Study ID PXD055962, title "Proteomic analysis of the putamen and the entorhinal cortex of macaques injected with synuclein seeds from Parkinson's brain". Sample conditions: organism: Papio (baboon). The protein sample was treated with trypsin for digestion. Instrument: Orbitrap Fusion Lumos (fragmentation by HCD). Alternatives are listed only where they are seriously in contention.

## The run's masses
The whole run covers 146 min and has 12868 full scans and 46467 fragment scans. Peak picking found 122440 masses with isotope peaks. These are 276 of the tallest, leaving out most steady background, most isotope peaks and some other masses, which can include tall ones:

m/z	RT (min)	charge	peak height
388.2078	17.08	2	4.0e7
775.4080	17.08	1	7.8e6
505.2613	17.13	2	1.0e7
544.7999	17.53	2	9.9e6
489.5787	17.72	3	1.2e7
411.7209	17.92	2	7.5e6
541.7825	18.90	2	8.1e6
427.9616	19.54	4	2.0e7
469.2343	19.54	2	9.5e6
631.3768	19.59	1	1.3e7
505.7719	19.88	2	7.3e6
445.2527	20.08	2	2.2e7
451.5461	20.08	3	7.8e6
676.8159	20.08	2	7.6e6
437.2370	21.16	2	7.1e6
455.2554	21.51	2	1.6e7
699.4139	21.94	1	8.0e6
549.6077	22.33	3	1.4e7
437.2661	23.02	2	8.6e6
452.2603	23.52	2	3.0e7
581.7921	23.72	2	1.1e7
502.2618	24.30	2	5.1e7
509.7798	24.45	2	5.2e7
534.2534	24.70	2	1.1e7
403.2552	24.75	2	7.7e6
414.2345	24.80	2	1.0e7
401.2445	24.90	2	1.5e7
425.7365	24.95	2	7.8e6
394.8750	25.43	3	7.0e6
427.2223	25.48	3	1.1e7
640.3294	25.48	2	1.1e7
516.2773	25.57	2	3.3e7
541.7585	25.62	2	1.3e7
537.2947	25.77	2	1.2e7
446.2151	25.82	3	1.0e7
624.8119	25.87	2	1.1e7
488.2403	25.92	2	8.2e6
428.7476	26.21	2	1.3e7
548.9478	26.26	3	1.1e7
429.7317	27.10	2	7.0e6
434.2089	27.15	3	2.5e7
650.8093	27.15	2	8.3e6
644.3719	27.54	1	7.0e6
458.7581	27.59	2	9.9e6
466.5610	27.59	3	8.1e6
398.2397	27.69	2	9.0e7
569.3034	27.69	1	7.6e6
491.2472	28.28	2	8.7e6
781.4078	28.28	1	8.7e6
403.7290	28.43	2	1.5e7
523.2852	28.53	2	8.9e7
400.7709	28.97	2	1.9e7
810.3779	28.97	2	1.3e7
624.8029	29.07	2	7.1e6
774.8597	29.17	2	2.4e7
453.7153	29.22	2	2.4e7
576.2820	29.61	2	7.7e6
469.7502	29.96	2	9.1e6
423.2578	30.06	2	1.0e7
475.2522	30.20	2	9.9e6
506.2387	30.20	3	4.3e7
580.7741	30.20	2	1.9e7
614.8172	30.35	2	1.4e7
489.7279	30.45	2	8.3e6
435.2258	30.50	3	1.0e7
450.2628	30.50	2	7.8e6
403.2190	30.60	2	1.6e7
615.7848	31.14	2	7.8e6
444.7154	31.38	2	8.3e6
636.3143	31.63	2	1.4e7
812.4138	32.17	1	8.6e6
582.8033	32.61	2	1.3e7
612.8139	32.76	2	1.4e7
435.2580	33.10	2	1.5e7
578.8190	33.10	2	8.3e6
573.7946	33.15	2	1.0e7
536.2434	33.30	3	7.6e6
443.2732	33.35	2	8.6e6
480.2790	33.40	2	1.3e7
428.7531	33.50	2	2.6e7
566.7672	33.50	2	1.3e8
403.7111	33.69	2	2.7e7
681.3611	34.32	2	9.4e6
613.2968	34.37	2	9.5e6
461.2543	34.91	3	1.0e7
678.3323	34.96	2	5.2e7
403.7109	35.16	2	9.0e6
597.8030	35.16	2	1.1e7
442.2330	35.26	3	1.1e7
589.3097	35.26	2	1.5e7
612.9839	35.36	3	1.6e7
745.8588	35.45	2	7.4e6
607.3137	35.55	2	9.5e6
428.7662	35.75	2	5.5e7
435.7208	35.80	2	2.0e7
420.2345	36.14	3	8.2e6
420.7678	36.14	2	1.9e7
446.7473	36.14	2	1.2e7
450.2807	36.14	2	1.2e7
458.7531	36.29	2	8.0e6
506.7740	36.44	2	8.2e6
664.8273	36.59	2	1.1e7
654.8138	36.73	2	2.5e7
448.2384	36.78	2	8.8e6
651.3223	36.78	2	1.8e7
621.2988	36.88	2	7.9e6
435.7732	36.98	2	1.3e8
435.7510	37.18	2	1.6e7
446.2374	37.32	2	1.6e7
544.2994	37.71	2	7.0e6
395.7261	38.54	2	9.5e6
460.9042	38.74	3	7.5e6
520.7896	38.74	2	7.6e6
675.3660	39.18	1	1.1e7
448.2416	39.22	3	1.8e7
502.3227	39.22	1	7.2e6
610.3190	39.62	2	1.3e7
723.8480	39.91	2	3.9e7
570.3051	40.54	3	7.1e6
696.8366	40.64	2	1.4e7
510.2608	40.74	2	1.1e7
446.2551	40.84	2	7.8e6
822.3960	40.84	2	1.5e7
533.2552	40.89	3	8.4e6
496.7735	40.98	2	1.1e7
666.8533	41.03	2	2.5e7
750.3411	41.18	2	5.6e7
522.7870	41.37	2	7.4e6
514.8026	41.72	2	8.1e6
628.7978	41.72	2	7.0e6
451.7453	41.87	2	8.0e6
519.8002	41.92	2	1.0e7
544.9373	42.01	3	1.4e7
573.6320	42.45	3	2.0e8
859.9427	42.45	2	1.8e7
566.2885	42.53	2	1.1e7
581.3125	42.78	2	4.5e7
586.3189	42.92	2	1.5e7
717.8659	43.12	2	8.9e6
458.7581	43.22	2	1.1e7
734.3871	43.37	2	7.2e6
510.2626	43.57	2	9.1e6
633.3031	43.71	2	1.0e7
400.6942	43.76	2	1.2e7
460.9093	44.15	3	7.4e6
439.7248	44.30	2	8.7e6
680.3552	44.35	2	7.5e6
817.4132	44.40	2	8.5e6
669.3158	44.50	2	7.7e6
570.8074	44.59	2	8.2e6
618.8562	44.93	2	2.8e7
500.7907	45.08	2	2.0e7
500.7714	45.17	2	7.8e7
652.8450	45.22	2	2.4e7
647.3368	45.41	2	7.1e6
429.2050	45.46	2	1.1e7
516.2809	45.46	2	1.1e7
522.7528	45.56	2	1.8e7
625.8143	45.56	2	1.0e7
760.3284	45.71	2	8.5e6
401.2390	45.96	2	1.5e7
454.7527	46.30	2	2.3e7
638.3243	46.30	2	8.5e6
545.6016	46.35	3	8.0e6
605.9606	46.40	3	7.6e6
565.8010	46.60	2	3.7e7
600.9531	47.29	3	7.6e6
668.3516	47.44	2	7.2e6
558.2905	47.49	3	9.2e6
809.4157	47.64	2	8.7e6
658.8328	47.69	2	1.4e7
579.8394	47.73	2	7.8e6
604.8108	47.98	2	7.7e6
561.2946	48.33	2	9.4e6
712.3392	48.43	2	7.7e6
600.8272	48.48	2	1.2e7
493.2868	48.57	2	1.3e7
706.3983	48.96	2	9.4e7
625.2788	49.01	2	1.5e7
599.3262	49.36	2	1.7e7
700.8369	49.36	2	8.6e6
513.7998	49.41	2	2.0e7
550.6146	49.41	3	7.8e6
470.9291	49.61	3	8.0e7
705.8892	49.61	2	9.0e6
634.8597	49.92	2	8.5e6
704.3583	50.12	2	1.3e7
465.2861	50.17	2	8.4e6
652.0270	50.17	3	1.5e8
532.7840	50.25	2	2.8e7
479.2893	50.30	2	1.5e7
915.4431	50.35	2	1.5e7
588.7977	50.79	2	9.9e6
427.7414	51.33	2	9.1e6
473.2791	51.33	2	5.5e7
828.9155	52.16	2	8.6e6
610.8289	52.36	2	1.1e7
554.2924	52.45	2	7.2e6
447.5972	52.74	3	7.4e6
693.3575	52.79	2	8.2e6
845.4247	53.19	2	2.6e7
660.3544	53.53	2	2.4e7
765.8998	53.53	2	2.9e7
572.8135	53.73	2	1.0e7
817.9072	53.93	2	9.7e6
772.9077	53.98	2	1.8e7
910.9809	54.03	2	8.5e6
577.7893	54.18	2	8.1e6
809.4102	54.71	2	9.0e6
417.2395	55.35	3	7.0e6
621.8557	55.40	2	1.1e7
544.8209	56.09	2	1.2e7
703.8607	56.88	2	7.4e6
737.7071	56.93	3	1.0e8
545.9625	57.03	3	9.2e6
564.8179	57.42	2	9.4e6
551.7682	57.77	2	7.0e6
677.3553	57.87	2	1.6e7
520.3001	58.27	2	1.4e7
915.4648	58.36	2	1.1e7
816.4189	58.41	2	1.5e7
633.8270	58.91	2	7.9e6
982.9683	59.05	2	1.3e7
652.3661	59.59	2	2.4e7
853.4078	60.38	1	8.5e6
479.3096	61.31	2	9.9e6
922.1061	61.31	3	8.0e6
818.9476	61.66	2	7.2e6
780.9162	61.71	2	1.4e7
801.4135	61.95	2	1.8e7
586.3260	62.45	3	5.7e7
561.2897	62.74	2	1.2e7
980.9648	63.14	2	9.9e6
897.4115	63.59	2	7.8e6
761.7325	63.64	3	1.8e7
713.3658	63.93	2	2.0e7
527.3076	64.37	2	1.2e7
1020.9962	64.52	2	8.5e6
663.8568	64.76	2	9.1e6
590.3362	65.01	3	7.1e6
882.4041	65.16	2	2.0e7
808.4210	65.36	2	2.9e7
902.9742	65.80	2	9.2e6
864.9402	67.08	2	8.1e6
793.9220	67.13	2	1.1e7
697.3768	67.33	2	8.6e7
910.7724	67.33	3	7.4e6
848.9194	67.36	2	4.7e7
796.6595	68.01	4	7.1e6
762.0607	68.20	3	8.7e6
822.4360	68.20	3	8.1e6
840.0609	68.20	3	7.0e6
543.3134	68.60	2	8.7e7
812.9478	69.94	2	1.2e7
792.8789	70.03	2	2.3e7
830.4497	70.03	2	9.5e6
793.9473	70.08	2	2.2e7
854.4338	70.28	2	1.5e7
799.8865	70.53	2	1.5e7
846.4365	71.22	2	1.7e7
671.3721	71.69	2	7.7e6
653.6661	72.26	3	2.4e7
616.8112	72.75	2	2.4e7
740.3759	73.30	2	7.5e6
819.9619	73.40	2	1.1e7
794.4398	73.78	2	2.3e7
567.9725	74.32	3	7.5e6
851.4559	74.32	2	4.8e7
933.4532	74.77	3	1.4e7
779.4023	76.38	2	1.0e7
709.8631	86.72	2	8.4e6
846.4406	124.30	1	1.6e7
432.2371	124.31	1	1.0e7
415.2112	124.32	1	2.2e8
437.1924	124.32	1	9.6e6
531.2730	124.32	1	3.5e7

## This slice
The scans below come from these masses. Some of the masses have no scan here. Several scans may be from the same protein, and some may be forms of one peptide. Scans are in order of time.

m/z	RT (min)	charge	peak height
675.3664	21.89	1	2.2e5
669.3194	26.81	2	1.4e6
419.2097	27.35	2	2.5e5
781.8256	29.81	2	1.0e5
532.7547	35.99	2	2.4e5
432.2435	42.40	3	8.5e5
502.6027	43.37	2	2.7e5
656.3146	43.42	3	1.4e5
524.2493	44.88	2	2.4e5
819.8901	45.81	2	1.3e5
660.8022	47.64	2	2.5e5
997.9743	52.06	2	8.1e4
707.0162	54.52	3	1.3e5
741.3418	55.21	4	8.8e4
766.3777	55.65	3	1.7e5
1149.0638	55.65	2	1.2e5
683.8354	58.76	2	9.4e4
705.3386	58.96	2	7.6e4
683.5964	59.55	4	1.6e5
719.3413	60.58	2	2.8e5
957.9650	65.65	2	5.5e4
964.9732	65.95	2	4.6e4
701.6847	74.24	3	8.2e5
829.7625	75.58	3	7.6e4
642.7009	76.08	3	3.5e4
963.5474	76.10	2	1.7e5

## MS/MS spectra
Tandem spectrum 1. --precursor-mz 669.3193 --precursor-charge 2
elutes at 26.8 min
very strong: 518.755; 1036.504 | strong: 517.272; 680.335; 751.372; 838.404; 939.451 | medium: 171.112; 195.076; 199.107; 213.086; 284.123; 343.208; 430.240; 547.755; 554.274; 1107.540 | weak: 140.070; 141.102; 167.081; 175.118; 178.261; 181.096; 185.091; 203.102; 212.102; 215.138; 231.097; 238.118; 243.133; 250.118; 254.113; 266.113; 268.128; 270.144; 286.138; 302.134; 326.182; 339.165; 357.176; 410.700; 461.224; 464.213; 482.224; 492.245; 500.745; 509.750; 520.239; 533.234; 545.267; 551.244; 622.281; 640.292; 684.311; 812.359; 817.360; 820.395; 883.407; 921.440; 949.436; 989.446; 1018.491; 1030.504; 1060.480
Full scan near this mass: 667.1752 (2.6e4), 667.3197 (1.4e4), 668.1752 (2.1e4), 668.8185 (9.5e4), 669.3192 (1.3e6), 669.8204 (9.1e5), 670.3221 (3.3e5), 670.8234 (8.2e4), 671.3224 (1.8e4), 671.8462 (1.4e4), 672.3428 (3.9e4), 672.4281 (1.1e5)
Plausible peptides:
* ETAPTSAYSSPAR - confident
Peak assignments: 175.118: y1 | 343.208: y3 | 430.240: y4 | 517.272: y5 | 680.335: y6 | 751.372: y7 | 838.404: y8 | 939.451: y9 | 1036.504: y10 | 518.755: y10²⁺ | 1107.540: y11 | 554.274: y11²⁺ | 231.097: b2 | 302.134: b3 | 326.182: y3-NH3 | 820.395: y8-H2O | 410.700: y8-H2O²⁺ | 921.440: y9-H2O | 461.224: y9-H2O²⁺ | 1018.491: y10-H2O | 509.750: y10-H2O²⁺ | 545.267: y11-H2O²⁺ | 213.086: b2-H2O | 284.123: b3-H2O | 482.224: b5-H2O | 640.292: b7-H2O | 203.102: a2 | 167.081: int(SP-H2O) | 171.112: int(PT-CO) | 181.096: int(PT-H2O) | 185.091: int(SP) | 199.107: int(PT) | 268.128: int(PTS-H2O) | 270.144: int(TAP) | 286.138: int(PTS) | 357.176: int(APTS) | 520.239: int(PTSAY)

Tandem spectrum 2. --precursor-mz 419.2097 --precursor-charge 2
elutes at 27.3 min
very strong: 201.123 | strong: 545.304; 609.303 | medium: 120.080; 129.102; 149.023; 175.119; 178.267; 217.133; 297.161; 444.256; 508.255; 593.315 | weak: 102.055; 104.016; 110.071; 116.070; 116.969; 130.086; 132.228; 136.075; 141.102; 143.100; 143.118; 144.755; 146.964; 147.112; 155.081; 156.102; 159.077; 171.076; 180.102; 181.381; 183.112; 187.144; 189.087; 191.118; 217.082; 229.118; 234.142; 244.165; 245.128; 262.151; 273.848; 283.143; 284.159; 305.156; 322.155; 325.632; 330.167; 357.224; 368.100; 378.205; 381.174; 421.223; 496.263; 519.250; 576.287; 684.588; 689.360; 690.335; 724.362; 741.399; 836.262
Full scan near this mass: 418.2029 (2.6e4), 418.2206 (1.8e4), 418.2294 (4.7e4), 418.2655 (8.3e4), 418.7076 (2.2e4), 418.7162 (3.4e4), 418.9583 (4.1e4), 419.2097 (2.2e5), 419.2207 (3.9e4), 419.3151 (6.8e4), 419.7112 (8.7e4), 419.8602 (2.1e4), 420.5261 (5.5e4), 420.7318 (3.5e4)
Plausible peptides:
* DLTSVM(ox)R - confident
Peak assignments: 175.119: y1 | 322.155: y2 | 421.223: y3 | 508.255: y4 | 609.303: y5 | 305.156: y5²⁺ | 229.118: b2 | 330.167: b3 | 357.224: y3-CH4SO | 444.256: y4-CH4SO | 545.304: y5-CH4SO | 201.123: a2

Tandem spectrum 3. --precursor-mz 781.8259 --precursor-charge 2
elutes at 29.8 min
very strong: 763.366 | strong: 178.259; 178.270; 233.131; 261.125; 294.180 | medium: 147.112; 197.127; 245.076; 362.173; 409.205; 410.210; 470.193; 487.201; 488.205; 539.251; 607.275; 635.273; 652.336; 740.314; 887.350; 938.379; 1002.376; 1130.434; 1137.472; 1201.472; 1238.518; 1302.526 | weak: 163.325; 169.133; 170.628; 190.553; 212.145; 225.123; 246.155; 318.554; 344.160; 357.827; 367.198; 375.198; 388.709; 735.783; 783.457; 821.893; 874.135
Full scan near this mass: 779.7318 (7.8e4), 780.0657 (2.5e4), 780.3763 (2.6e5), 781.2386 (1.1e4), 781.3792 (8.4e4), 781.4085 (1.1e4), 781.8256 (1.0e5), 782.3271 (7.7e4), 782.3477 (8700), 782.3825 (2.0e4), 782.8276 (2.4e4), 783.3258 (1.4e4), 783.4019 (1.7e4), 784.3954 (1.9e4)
Plausible peptides:
* M(ox)LTAQDM(ox)SYDEAR - confident
Peak assignments: 246.155: y2 | 375.198: y3 | 740.314: y6 | 887.350: y7 | 1002.376: y8 | 1130.434: y9 | 1201.472: y10 | 1302.526: y11 | 261.125: b2 | 362.173: b3 | 635.273: y5-H2O | 938.379: y8-CH4SO | 1137.472: y10-CH4SO | 1238.518: y11-CH4SO | 197.127: b2-CH4SO | 344.160: b3-H2O | 233.131: a2

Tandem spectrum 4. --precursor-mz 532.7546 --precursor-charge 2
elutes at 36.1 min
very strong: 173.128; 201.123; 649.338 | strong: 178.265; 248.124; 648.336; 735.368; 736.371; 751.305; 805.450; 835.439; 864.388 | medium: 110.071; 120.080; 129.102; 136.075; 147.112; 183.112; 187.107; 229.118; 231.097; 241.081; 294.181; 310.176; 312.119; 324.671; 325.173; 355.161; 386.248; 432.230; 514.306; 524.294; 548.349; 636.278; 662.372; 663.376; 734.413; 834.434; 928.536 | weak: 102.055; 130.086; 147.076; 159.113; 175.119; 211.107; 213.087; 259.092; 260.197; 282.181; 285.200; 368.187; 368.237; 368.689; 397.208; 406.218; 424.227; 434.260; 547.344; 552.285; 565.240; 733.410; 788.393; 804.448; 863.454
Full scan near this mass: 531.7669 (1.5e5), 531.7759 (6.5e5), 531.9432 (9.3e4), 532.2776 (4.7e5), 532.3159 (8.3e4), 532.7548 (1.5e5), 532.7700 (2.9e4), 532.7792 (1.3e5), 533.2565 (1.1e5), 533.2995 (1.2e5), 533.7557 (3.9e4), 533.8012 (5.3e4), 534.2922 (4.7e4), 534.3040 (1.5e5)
Plausible peptides:
* SLLDAC(cam)E(me)SR - probable
Peak assignments: 175.119: y1 | 565.240: y4 | 636.278: y5 | 751.305: y6 | 864.388: y7 | 201.123: b2 | 183.112: b2-H2O | 173.128: a2

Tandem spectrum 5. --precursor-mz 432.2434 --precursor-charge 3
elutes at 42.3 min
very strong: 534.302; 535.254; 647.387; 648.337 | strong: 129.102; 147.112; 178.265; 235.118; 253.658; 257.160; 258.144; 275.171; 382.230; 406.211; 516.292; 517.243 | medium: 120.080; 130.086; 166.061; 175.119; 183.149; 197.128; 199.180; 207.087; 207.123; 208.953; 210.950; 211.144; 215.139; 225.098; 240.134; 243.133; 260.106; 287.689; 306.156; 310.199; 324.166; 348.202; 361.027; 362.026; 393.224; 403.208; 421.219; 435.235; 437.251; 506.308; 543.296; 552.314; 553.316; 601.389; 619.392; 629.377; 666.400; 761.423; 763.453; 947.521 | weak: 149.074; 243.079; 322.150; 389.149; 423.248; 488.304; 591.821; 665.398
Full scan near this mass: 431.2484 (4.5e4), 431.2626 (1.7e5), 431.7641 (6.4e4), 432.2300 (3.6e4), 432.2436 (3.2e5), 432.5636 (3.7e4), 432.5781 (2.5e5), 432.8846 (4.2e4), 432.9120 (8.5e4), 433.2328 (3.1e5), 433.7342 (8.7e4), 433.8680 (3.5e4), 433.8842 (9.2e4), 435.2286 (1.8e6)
Plausible peptides:
* LPHSVLLEMQK - confident
Peak assignments: 147.112: y1 | 275.171: y2 | 406.211: y3 | 535.254: y4 | 648.337: y5 | 761.423: y6 | 947.521: y8 | 211.144: b2 | 348.202: b3 | 435.235: b4 | 534.302: b5 | 647.387: b6 | 129.102: y1-H2O | 130.086: y1-NH3 | 257.160: y2-H2O | 258.144: y2-NH3 | 517.243: y4-H2O | 516.292: b5-H2O | 629.377: b6-H2O | 183.149: a2 | 506.308: a5 | 619.392: a6 | 207.087: int(HS-H2O) | 207.123: int(PH-CO) | 215.139: int(LE-CO) | 225.098: int(HS) | 235.118: int(PH) | 243.133: int(LE) | 260.106: int(MQ) | 306.156: int(HSV-H2O) | 322.150: int(PHS) | 324.166: int(HSV) | 389.149: int(EMQ) | 421.219: int(PHSV) | 437.251: int(HSVL)

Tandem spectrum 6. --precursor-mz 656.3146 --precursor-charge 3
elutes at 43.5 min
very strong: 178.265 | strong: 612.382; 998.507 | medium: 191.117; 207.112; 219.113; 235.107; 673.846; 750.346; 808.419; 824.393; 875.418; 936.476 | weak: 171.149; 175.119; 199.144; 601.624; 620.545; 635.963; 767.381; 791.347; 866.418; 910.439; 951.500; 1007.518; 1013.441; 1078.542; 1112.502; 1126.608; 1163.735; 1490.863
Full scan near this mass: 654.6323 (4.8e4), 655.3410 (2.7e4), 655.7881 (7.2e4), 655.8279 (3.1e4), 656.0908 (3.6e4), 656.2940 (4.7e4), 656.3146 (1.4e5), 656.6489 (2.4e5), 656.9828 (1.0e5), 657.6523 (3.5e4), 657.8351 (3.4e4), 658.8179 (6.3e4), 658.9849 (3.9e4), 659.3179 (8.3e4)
Plausible peptides: unidentified

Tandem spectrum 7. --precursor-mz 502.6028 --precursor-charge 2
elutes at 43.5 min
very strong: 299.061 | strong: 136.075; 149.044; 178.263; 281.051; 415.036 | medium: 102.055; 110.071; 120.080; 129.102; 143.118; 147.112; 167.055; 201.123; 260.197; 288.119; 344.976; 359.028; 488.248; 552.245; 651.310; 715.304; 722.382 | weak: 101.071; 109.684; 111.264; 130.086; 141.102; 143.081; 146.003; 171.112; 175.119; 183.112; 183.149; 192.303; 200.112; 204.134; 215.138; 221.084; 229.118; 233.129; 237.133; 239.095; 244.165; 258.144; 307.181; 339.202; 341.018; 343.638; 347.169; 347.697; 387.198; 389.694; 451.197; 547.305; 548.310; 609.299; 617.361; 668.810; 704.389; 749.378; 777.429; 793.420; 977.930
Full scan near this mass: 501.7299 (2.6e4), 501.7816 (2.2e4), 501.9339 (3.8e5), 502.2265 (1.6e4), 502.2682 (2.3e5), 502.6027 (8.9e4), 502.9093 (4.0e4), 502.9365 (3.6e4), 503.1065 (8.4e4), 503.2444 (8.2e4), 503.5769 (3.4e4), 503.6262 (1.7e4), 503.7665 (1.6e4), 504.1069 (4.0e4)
Plausible peptides: unassigned
Some peaks fit a peptide that may have been co-isolated: DIVHSGLAYTM(ox)ER, charge 3, m/z 503.24; its peaks: 175.119: y1 | 229.118: b2 | 451.197: y3 | 552.245: y4 | 609.299: b6 | 715.304: y5 | 722.382: b7 | 793.420: b8

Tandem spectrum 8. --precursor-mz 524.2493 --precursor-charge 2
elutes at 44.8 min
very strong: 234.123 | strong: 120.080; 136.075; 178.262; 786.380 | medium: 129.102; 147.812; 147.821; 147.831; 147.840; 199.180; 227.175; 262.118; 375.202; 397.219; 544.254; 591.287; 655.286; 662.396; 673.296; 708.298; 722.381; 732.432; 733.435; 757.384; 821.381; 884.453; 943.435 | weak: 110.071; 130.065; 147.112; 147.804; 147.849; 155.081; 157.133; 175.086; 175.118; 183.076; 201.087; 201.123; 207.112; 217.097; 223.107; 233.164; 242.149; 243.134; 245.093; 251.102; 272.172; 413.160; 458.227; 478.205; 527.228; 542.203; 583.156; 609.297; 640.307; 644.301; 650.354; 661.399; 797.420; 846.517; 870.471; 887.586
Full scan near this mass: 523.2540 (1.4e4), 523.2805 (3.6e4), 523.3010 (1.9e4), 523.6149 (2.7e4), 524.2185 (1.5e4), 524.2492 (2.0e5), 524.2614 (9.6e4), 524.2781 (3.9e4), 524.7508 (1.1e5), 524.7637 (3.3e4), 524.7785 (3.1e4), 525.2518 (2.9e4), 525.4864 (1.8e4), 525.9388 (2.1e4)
Plausible peptides:
* NFLEM(ox)HQL - confident
Peak assignments: 397.219: y3 | 544.254: y4 | 673.296: y5 | 786.380: y6 | 262.118: b2 | 375.202: b3 | 242.149: y2-H2O | 243.134: y2-NH3 | 527.228: y4-NH3 | 609.297: y5-CH4SO | 655.286: y5-H2O | 722.381: y6-CH4SO | 458.227: y7-H2O²⁺ | 245.093: b2-NH3 | 234.123: a2 | 413.160: int(M(ox)HQ) | 542.203: int(EM(ox)HQ) | 110.071: imm. H | 120.080: imm. F

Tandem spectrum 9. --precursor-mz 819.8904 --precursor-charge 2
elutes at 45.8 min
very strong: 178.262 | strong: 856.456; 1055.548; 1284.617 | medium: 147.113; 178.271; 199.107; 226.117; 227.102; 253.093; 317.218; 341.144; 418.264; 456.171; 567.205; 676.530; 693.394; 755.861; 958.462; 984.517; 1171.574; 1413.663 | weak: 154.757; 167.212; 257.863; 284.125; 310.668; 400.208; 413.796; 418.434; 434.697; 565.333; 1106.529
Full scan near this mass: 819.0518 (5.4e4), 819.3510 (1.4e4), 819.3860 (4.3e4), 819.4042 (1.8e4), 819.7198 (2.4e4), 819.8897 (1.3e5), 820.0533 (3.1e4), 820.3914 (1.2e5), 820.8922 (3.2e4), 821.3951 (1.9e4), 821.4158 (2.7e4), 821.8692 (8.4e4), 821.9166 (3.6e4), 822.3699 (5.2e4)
Plausible peptides:
* AGPENDAQYQFTGIK - confident
Peak assignments: 147.113: y1 | 317.218: y3 | 418.264: y4 | 565.333: y5 | 693.394: y6 | 856.456: y7 | 984.517: y8 | 1055.548: y9 | 1284.617: y11 | 1413.663: y12 | 755.861: y13²⁺ | 226.117: b3 | 567.205: b6-NH3 | 199.107: int(PE-CO) | 227.102: int(PE) | 284.125: int(GPE) | 341.144: int(PEN) | 456.171: int(PEND)

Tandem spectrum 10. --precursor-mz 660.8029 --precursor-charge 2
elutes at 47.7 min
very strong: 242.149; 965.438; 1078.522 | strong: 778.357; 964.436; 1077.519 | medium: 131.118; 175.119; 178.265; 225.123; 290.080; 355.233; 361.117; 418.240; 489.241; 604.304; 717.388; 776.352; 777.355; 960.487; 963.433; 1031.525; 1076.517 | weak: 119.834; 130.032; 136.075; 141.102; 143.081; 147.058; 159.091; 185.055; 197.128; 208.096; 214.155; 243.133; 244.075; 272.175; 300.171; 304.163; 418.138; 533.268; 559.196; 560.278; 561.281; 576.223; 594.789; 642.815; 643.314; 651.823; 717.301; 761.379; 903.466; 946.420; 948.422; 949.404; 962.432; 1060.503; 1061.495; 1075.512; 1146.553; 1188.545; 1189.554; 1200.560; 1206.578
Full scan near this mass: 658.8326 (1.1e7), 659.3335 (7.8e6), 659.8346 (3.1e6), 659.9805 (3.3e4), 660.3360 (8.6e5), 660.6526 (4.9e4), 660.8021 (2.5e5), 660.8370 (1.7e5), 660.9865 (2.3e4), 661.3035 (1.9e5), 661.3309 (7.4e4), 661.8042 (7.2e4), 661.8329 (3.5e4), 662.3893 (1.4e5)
Plausible peptides:
* MQVWDTAGQER - probable
Peak assignments: 175.119: y1 | 304.163: y2 | 489.241: y4 | 560.278: y5 | 776.352: y7 | 962.432: y8 | 1061.495: y9 | 1189.554: y10 | 643.314: y6-H2O | 159.091: imm. W

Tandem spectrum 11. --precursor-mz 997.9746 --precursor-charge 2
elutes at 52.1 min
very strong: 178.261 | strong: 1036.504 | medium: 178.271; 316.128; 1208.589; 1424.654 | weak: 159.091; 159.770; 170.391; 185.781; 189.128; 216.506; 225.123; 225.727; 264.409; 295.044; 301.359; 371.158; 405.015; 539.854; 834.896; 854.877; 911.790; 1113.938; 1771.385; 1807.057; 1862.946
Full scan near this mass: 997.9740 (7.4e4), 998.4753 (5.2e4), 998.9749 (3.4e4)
Plausible peptides:
* WEIAASETAPTSAYSSPAR - possible
Peak assignments: 1036.504: y10 | 1208.589: y12 | 1424.654: y14 | 316.128: b2 | 159.091: imm. W

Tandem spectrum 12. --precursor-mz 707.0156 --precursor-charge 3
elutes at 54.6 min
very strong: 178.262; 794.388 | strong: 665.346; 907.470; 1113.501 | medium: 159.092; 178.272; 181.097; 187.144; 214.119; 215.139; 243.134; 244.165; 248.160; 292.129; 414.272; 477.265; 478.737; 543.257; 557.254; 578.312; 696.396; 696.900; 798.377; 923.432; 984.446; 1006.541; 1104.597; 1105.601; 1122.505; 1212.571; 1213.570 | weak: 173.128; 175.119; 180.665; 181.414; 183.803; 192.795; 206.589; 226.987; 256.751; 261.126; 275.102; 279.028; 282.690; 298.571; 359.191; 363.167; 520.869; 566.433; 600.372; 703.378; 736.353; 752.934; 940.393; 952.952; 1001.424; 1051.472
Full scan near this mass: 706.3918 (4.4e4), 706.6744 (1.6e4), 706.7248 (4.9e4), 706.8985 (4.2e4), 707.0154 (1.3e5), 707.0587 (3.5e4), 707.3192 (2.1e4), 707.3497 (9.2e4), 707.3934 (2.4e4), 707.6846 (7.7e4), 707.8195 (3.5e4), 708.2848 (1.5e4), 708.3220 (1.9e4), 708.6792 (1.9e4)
Plausible peptides:
* LTGLHEM(ox)WEVLESTTQTK - confident
Peak assignments: 248.160: y2 | 477.265: y4 | 578.312: y5 | 665.346: y6 | 794.388: y7 | 907.470: y8 | 1006.541: y9 | 952.952: y16²⁺ | 215.139: b2 | 798.377: b7 | 1113.501: b9 | 557.254: b9²⁺ | 1212.571: b10 | 359.191: y3-NH3 | 187.144: a2 | 244.165: a3 | 243.134: int(LE) | 159.092: imm. W | 1213.570: b10 iso1

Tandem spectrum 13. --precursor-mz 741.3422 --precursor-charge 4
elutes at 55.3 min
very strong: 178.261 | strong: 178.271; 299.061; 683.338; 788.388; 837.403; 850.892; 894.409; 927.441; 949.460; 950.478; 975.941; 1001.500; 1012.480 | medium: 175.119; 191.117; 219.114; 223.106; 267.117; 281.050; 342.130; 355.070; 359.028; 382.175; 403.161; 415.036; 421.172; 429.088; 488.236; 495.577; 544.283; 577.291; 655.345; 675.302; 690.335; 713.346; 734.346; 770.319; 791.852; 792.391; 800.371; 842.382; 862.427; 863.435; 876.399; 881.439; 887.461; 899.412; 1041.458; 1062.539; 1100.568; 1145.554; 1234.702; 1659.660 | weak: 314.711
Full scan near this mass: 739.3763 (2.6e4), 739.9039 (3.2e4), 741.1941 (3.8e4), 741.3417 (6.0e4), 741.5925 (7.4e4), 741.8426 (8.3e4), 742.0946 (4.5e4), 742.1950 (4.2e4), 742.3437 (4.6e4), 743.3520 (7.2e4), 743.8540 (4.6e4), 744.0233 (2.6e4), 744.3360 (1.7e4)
Plausible peptides:
* YKVEYPTMYSTDPENGHIFNC(cam)IQR - confident
Peak assignments: 175.119: y1 | 690.335: y5 | 837.403: y6 | 950.478: y7 | 495.577: y12³⁺ | 800.371: y13²⁺ | 850.892: y14²⁺ | 894.409: y15²⁺ | 975.941: y16²⁺ | 1041.458: y17²⁺ | 683.338: b5 | 881.439: b7 | 1012.480: b8 | 734.346: y12-NH3²⁺ | 791.852: y13-NH3²⁺ | 842.382: y14-NH3²⁺ | 863.435: b7-H2O | 655.345: a5 | 342.130: int(DPE)

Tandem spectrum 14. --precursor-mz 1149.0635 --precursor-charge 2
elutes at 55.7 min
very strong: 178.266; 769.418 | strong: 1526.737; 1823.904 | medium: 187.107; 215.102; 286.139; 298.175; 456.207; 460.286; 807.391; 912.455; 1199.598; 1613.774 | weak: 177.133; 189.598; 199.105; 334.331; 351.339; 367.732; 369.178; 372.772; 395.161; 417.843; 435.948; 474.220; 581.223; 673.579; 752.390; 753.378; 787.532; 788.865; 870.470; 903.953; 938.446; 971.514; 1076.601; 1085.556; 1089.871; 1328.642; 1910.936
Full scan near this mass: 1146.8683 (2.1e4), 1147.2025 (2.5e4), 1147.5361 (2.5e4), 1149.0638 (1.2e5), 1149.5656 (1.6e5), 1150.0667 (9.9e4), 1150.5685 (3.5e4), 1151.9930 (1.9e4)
Plausible peptides:
* DVATSPISPTENNTTPPDALTR - confident
Peak assignments: 460.286: y4 | 769.418: y7 | 870.470: y8 | 971.514: y9 | 1085.556: y10 | 1199.598: y11 | 1328.642: y12 | 1526.737: y14 | 1613.774: y15 | 807.391: y15²⁺ | 1823.904: y17 | 912.455: y17²⁺ | 1910.936: y18 | 215.102: b2 | 286.139: b3 | 474.220: b5 | 752.390: y7-NH3 | 903.953: y17-NH3²⁺ | 369.178: b4-H2O | 456.207: b5-H2O | 753.378: b8-H2O | 187.107: a2 | 199.105: int(PT) | 298.175: int(SPI)

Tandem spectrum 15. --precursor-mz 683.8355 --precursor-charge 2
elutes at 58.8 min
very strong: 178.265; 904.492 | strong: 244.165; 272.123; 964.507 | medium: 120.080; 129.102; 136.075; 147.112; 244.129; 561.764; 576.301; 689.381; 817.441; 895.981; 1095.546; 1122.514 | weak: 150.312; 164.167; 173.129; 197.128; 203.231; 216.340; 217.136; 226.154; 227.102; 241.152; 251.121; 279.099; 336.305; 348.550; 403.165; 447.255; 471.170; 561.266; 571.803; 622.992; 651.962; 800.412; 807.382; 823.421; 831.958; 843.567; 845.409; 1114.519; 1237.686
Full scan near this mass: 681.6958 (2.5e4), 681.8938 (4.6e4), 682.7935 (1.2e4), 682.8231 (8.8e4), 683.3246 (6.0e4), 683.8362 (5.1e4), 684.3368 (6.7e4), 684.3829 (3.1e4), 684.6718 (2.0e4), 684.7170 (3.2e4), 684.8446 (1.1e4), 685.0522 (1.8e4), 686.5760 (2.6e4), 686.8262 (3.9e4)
Plausible peptides:
* DGVMFQIEQATK - confident
Peak assignments: 147.112: y1 | 447.255: y4 | 576.301: y5 | 689.381: y6 | 817.441: y7 | 964.507: y8 | 1095.546: y9 | 272.123: b3 | 403.165: b4 | 129.102: y1-H2O | 800.412: y7-NH3 | 244.129: a3 | 120.080: imm. F

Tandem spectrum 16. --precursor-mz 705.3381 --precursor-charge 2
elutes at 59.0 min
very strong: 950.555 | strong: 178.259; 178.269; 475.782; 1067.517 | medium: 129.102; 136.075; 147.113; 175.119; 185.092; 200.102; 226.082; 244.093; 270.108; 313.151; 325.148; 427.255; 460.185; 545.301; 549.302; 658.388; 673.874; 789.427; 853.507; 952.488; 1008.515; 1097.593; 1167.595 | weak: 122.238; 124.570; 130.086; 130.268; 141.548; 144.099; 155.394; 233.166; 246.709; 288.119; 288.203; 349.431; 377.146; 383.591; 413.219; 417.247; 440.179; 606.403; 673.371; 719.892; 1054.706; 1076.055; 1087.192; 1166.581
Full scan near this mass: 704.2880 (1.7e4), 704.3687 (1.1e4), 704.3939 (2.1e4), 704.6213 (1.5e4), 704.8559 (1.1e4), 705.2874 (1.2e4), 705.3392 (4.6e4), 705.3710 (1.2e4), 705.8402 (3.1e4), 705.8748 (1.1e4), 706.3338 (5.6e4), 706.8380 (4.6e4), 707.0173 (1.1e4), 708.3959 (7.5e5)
Plausible peptides:
* ENVDYMIQELR - confident
Peak assignments: 175.119: y1 | 288.203: y2 | 417.247: y3 | 545.301: y4 | 658.388: y5 | 789.427: y6 | 952.488: y7 | 1067.517: y8 | 1166.581: y9 | 244.093: b2 | 226.082: b2-H2O | 325.148: b3-H2O | 440.179: b4-H2O | 136.075: imm. Y | 1167.595: y9 iso1

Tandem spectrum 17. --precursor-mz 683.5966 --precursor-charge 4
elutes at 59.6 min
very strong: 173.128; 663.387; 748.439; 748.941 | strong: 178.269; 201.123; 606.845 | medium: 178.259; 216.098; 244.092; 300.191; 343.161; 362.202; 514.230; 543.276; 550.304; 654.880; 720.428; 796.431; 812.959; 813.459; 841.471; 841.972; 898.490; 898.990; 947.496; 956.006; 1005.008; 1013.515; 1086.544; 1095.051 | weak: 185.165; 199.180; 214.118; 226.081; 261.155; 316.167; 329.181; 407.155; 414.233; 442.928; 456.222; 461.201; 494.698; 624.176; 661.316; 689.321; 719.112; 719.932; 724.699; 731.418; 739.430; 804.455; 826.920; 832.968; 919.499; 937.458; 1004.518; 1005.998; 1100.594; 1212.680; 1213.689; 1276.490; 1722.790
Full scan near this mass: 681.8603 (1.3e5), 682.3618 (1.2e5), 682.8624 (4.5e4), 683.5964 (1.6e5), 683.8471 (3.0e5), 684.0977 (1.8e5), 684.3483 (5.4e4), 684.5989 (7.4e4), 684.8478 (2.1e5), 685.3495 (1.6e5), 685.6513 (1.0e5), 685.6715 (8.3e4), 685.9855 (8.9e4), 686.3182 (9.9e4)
Plausible peptides:
* SLVNEYDDNGEGIILFRPSHLTNK - confident
Peak assignments: 261.155: y2 | 362.202: y3 | 796.431: y7 | 550.304: y9²⁺ | 1212.680: y10 | 606.845: y10²⁺ | 663.387: y11²⁺ | 719.932: y12²⁺ | 748.439: y13²⁺ | 812.959: y14²⁺ | 841.471: y15²⁺ | 898.490: y16²⁺ | 956.006: y17²⁺ | 1013.515: y18²⁺ | 1095.051: y19²⁺ | 201.123: b2 | 300.191: b3 | 414.233: b4 | 543.276: b5 | 739.430: y13-H2O²⁺ | 947.496: y17-NH3²⁺ | 1004.518: y18-H2O²⁺ | 1005.008: y18-NH3²⁺ | 1086.544: y19-NH3²⁺ | 1276.490: b12-NH3 | 173.128: a2 | 214.118: int(VN) | 216.098: int(TN) | 226.081: int(NE-H2O) | 244.092: int(NE) | 329.181: int(LTN) | 343.161: int(VNE) | 407.155: int(NEY) | 748.941: y13²⁺ iso1 | 813.459: y14²⁺ iso1 | 841.972: y15²⁺ iso1 | 898.990: y16²⁺ iso1 | 1213.689: y10 iso1

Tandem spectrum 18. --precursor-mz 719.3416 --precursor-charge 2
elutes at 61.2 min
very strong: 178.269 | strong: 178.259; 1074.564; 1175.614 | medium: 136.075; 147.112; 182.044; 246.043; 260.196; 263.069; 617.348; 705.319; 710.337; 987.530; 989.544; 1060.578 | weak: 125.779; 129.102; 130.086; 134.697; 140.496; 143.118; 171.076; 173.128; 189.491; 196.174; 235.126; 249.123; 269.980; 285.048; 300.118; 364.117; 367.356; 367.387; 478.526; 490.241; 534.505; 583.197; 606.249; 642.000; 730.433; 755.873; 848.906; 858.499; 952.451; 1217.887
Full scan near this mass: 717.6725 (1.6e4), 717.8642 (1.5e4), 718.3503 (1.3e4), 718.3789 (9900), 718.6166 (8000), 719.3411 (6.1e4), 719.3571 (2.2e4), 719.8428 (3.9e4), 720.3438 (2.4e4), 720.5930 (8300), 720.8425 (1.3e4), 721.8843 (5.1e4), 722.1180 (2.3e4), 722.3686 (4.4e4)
Plausible peptides:
* DM(ox)TSEQLDEILK - confident
Peak assignments: 147.112: y1 | 260.196: y2 | 617.348: y5 | 730.433: y6 | 858.499: y7 | 987.530: y8 | 1074.564: y9 | 1175.614: y10 | 263.069: b2 | 364.117: b3 | 129.102: y1-H2O | 130.086: y1-NH3 | 300.118: b3-CH4SO | 710.337: precursor-H2O²⁺

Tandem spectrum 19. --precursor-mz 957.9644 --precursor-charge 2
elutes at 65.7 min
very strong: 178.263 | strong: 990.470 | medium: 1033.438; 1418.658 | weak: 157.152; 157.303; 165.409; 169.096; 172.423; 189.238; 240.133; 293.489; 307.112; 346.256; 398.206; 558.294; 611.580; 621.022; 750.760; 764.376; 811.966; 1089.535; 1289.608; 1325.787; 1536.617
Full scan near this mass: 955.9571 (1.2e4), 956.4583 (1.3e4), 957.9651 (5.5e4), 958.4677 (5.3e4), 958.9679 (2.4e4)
Plausible peptides:
* ASPAAVEEAVPEWASC(cam)LK - probable
Peak assignments: 764.376: y6 | 990.470: y8 | 1089.535: y9 | 1289.608: y11 | 1418.658: y12 | 398.206: b5 | 240.133: int(PAA)

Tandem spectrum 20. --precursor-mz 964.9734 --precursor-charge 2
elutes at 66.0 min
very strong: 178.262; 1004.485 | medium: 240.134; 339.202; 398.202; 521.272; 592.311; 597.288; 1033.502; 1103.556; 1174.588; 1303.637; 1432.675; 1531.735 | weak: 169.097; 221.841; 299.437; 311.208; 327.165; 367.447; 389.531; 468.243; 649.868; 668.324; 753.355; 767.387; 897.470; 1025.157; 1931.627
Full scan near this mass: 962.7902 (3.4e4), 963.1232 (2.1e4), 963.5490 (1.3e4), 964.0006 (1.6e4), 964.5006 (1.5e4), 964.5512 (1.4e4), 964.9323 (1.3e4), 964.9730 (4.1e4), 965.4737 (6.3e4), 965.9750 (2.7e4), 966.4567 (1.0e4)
Compared with scan 19, the neutral mass is about 14.02 Da heavier. The peaks in common include that scan's b5. Shifted by that mass: scan 19's y8 to 1004.485, y9 to 1103.556, y11 to 1303.637, y12 to 1432.675.
Plausible peptides:
* ASPAAVEEAVPEWASC(pam)LK - likely
Peak assignments: 521.272: y4 | 592.311: y5 | 1004.485: y8 | 1103.556: y9 | 1174.588: y10 | 1303.637: y11 | 1432.675: y12 | 1531.735: y13 | 327.165: b4 | 398.202: b5 | 169.097: int(PA) | 240.134: int(PAA) | 339.202: int(PAAV) | 468.243: int(PAAVE) | 597.288: int(PAAVEE)

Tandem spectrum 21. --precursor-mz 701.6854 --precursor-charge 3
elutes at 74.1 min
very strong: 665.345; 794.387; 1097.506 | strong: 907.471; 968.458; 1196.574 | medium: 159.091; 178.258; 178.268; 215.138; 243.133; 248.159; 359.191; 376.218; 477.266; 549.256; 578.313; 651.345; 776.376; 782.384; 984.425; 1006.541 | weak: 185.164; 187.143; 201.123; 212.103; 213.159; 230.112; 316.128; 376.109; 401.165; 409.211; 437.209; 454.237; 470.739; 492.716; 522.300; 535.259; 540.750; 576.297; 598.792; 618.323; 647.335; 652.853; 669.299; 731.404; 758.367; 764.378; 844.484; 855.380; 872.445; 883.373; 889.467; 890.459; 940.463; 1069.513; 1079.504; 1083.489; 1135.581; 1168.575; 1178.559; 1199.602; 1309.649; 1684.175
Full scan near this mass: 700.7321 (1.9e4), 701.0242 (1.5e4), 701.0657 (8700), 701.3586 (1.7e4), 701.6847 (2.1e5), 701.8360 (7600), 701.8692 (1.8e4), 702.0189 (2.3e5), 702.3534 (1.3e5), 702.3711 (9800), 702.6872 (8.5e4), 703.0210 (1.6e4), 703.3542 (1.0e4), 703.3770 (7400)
Compared with scan 12, the neutral mass is about 15.99 Da lighter. The peaks in common include scan 12's b2, y2, y4, y5, y6, y7, y8 and y9. Shifted by that mass, divided by the ion's charge: that scan's b7 to 782.384, b9 to 1097.506, b9²⁺ to 549.256, b10 to 1196.574.
Plausible peptides:
* LTGLHEMWEVLESTTQTK - confident
Peak assignments: 248.159: y2 | 376.218: y3 | 477.266: y4 | 578.313: y5 | 665.345: y6 | 794.387: y7 | 907.471: y8 | 454.237: y8²⁺ | 1006.541: y9 | 1135.581: y10 | 215.138: b2 | 522.300: b5 | 651.345: b6 | 782.384: b7 | 968.458: b8 | 1097.506: b9 | 549.256: b9²⁺ | 1196.574: b10 | 598.792: b10²⁺ | 1309.649: b11 | 359.191: y3-NH3 | 647.335: y6-H2O | 776.376: y7-H2O | 889.467: y8-H2O | 764.378: b7-H2O | 1079.504: b9-H2O | 1178.559: b10-H2O | 187.143: a2 | 940.463: a8 | 1069.513: a9 | 1168.575: a10 | 185.164: int(VL-CO) | 212.103: int(TQ-H2O) | 213.159: int(VL) | 230.112: int(TQ) | 243.133: int(LE) | 316.128: int(WE) | 159.091: imm. W

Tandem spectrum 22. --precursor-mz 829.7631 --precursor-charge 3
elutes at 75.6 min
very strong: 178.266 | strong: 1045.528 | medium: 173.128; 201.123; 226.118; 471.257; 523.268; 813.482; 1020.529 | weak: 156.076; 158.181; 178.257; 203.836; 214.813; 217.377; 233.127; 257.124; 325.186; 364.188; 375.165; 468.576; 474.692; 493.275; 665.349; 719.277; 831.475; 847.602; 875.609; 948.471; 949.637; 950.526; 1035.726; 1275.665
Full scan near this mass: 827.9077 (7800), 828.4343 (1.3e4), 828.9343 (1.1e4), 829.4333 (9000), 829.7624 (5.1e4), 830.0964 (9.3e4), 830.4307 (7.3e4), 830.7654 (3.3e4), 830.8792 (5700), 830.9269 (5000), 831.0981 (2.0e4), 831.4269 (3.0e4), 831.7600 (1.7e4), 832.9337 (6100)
Plausible peptides: unknown

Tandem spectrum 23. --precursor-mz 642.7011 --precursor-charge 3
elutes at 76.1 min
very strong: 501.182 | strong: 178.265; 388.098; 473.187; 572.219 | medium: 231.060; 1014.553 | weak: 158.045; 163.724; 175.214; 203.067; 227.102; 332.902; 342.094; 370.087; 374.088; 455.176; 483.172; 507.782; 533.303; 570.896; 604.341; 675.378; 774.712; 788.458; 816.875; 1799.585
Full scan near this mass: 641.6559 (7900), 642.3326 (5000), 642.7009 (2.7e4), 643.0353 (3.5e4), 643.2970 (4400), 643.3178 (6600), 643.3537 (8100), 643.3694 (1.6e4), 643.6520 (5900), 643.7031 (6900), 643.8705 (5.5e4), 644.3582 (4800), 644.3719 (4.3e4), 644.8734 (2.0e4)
Plausible peptides:
* LTTPATLTLPEIAASGLTR - probable
Peak assignments: 533.303: y5 | 604.341: y6 | 675.378: y7 | 788.458: y8 | 1014.553: y10 | 507.782: y10²⁺

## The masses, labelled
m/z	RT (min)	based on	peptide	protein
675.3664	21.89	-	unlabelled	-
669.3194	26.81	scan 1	ETAPTSAYSSPAR	HSPA12A
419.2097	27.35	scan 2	DLTSVM(ox)R	SPTBN1
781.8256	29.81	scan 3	M(ox)LTAQDM(ox)SYDEAR	SPTBN1
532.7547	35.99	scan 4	SLLDAC(cam)E(me)SR	SPTBN1
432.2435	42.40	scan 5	LPHSVLLEMQK	Phosphoserine aminotransferase (A0A8I5NER9)
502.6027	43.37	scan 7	unlabelled	-
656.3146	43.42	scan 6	unlabelled	-
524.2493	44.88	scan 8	NFLEM(ox)HQL	Phosphoserine aminotransferase (A0A8I5NER9)
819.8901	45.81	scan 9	AGPENDAQYQFTGIK	ATP synthase membrane subunit DAPIT (A0A096MSB1)
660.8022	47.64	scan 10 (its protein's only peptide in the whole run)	MQVWDTAGQER	RAB19 (rests on one peptide)
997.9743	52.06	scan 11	WEIAASETAPTSAYSSPAR (uncertain)	HSPA12A, if the peptide is right
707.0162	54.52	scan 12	LTGLHEM(ox)WEVLESTTQTK	SPTBN1
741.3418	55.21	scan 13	YKVEYPTMYSTDPENGHIFNC(cam)IQR	Glutathione S-transferase 3, mitochondrial (A0A2I3M439)
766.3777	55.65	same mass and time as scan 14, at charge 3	DVATSPISPTENNTTPPDALTR	PAK1
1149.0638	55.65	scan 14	DVATSPISPTENNTTPPDALTR	PAK1
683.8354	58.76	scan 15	DGVMFQIEQATK	EPDR1
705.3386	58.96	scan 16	ENVDYMIQELR	VPS45
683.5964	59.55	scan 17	SLVNEYDDNGEGIILFRPSHLTNK	PDIA3
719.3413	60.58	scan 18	DM(ox)TSEQLDEILK	ATP1A2
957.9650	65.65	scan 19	ASPAAVEEAVPEWASC(cam)LK	SYNPO
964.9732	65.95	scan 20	ASPAAVEEAVPEWASC(pam)LK (uncertain)	SYNPO, if the peptide is right
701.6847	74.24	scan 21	LTGLHEMWEVLESTTQTK	SPTBN1
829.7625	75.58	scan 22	unlabelled	-
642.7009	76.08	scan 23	LTTPATLTLPEIAASGLTR	ROGDI
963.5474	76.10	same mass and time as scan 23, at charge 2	LTTPATLTLPEIAASGLTR	ROGDI

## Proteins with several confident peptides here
- Scans 2, 3, 4, 12 and 21: 4 peptides of Spectrin beta chain (SPTBN1, A0A096NAR9, Papio anubis). These scans cover residues 669-675, 1295-1307, 1355-1372 and 1895-1903 of its 2364 residues.
- Scans 5 and 8: 2 peptides of Phosphoserine aminotransferase (A0A8I5NER9, Papio anubis). These scans cover residues 17-27 and 363-370 of its 370 residues.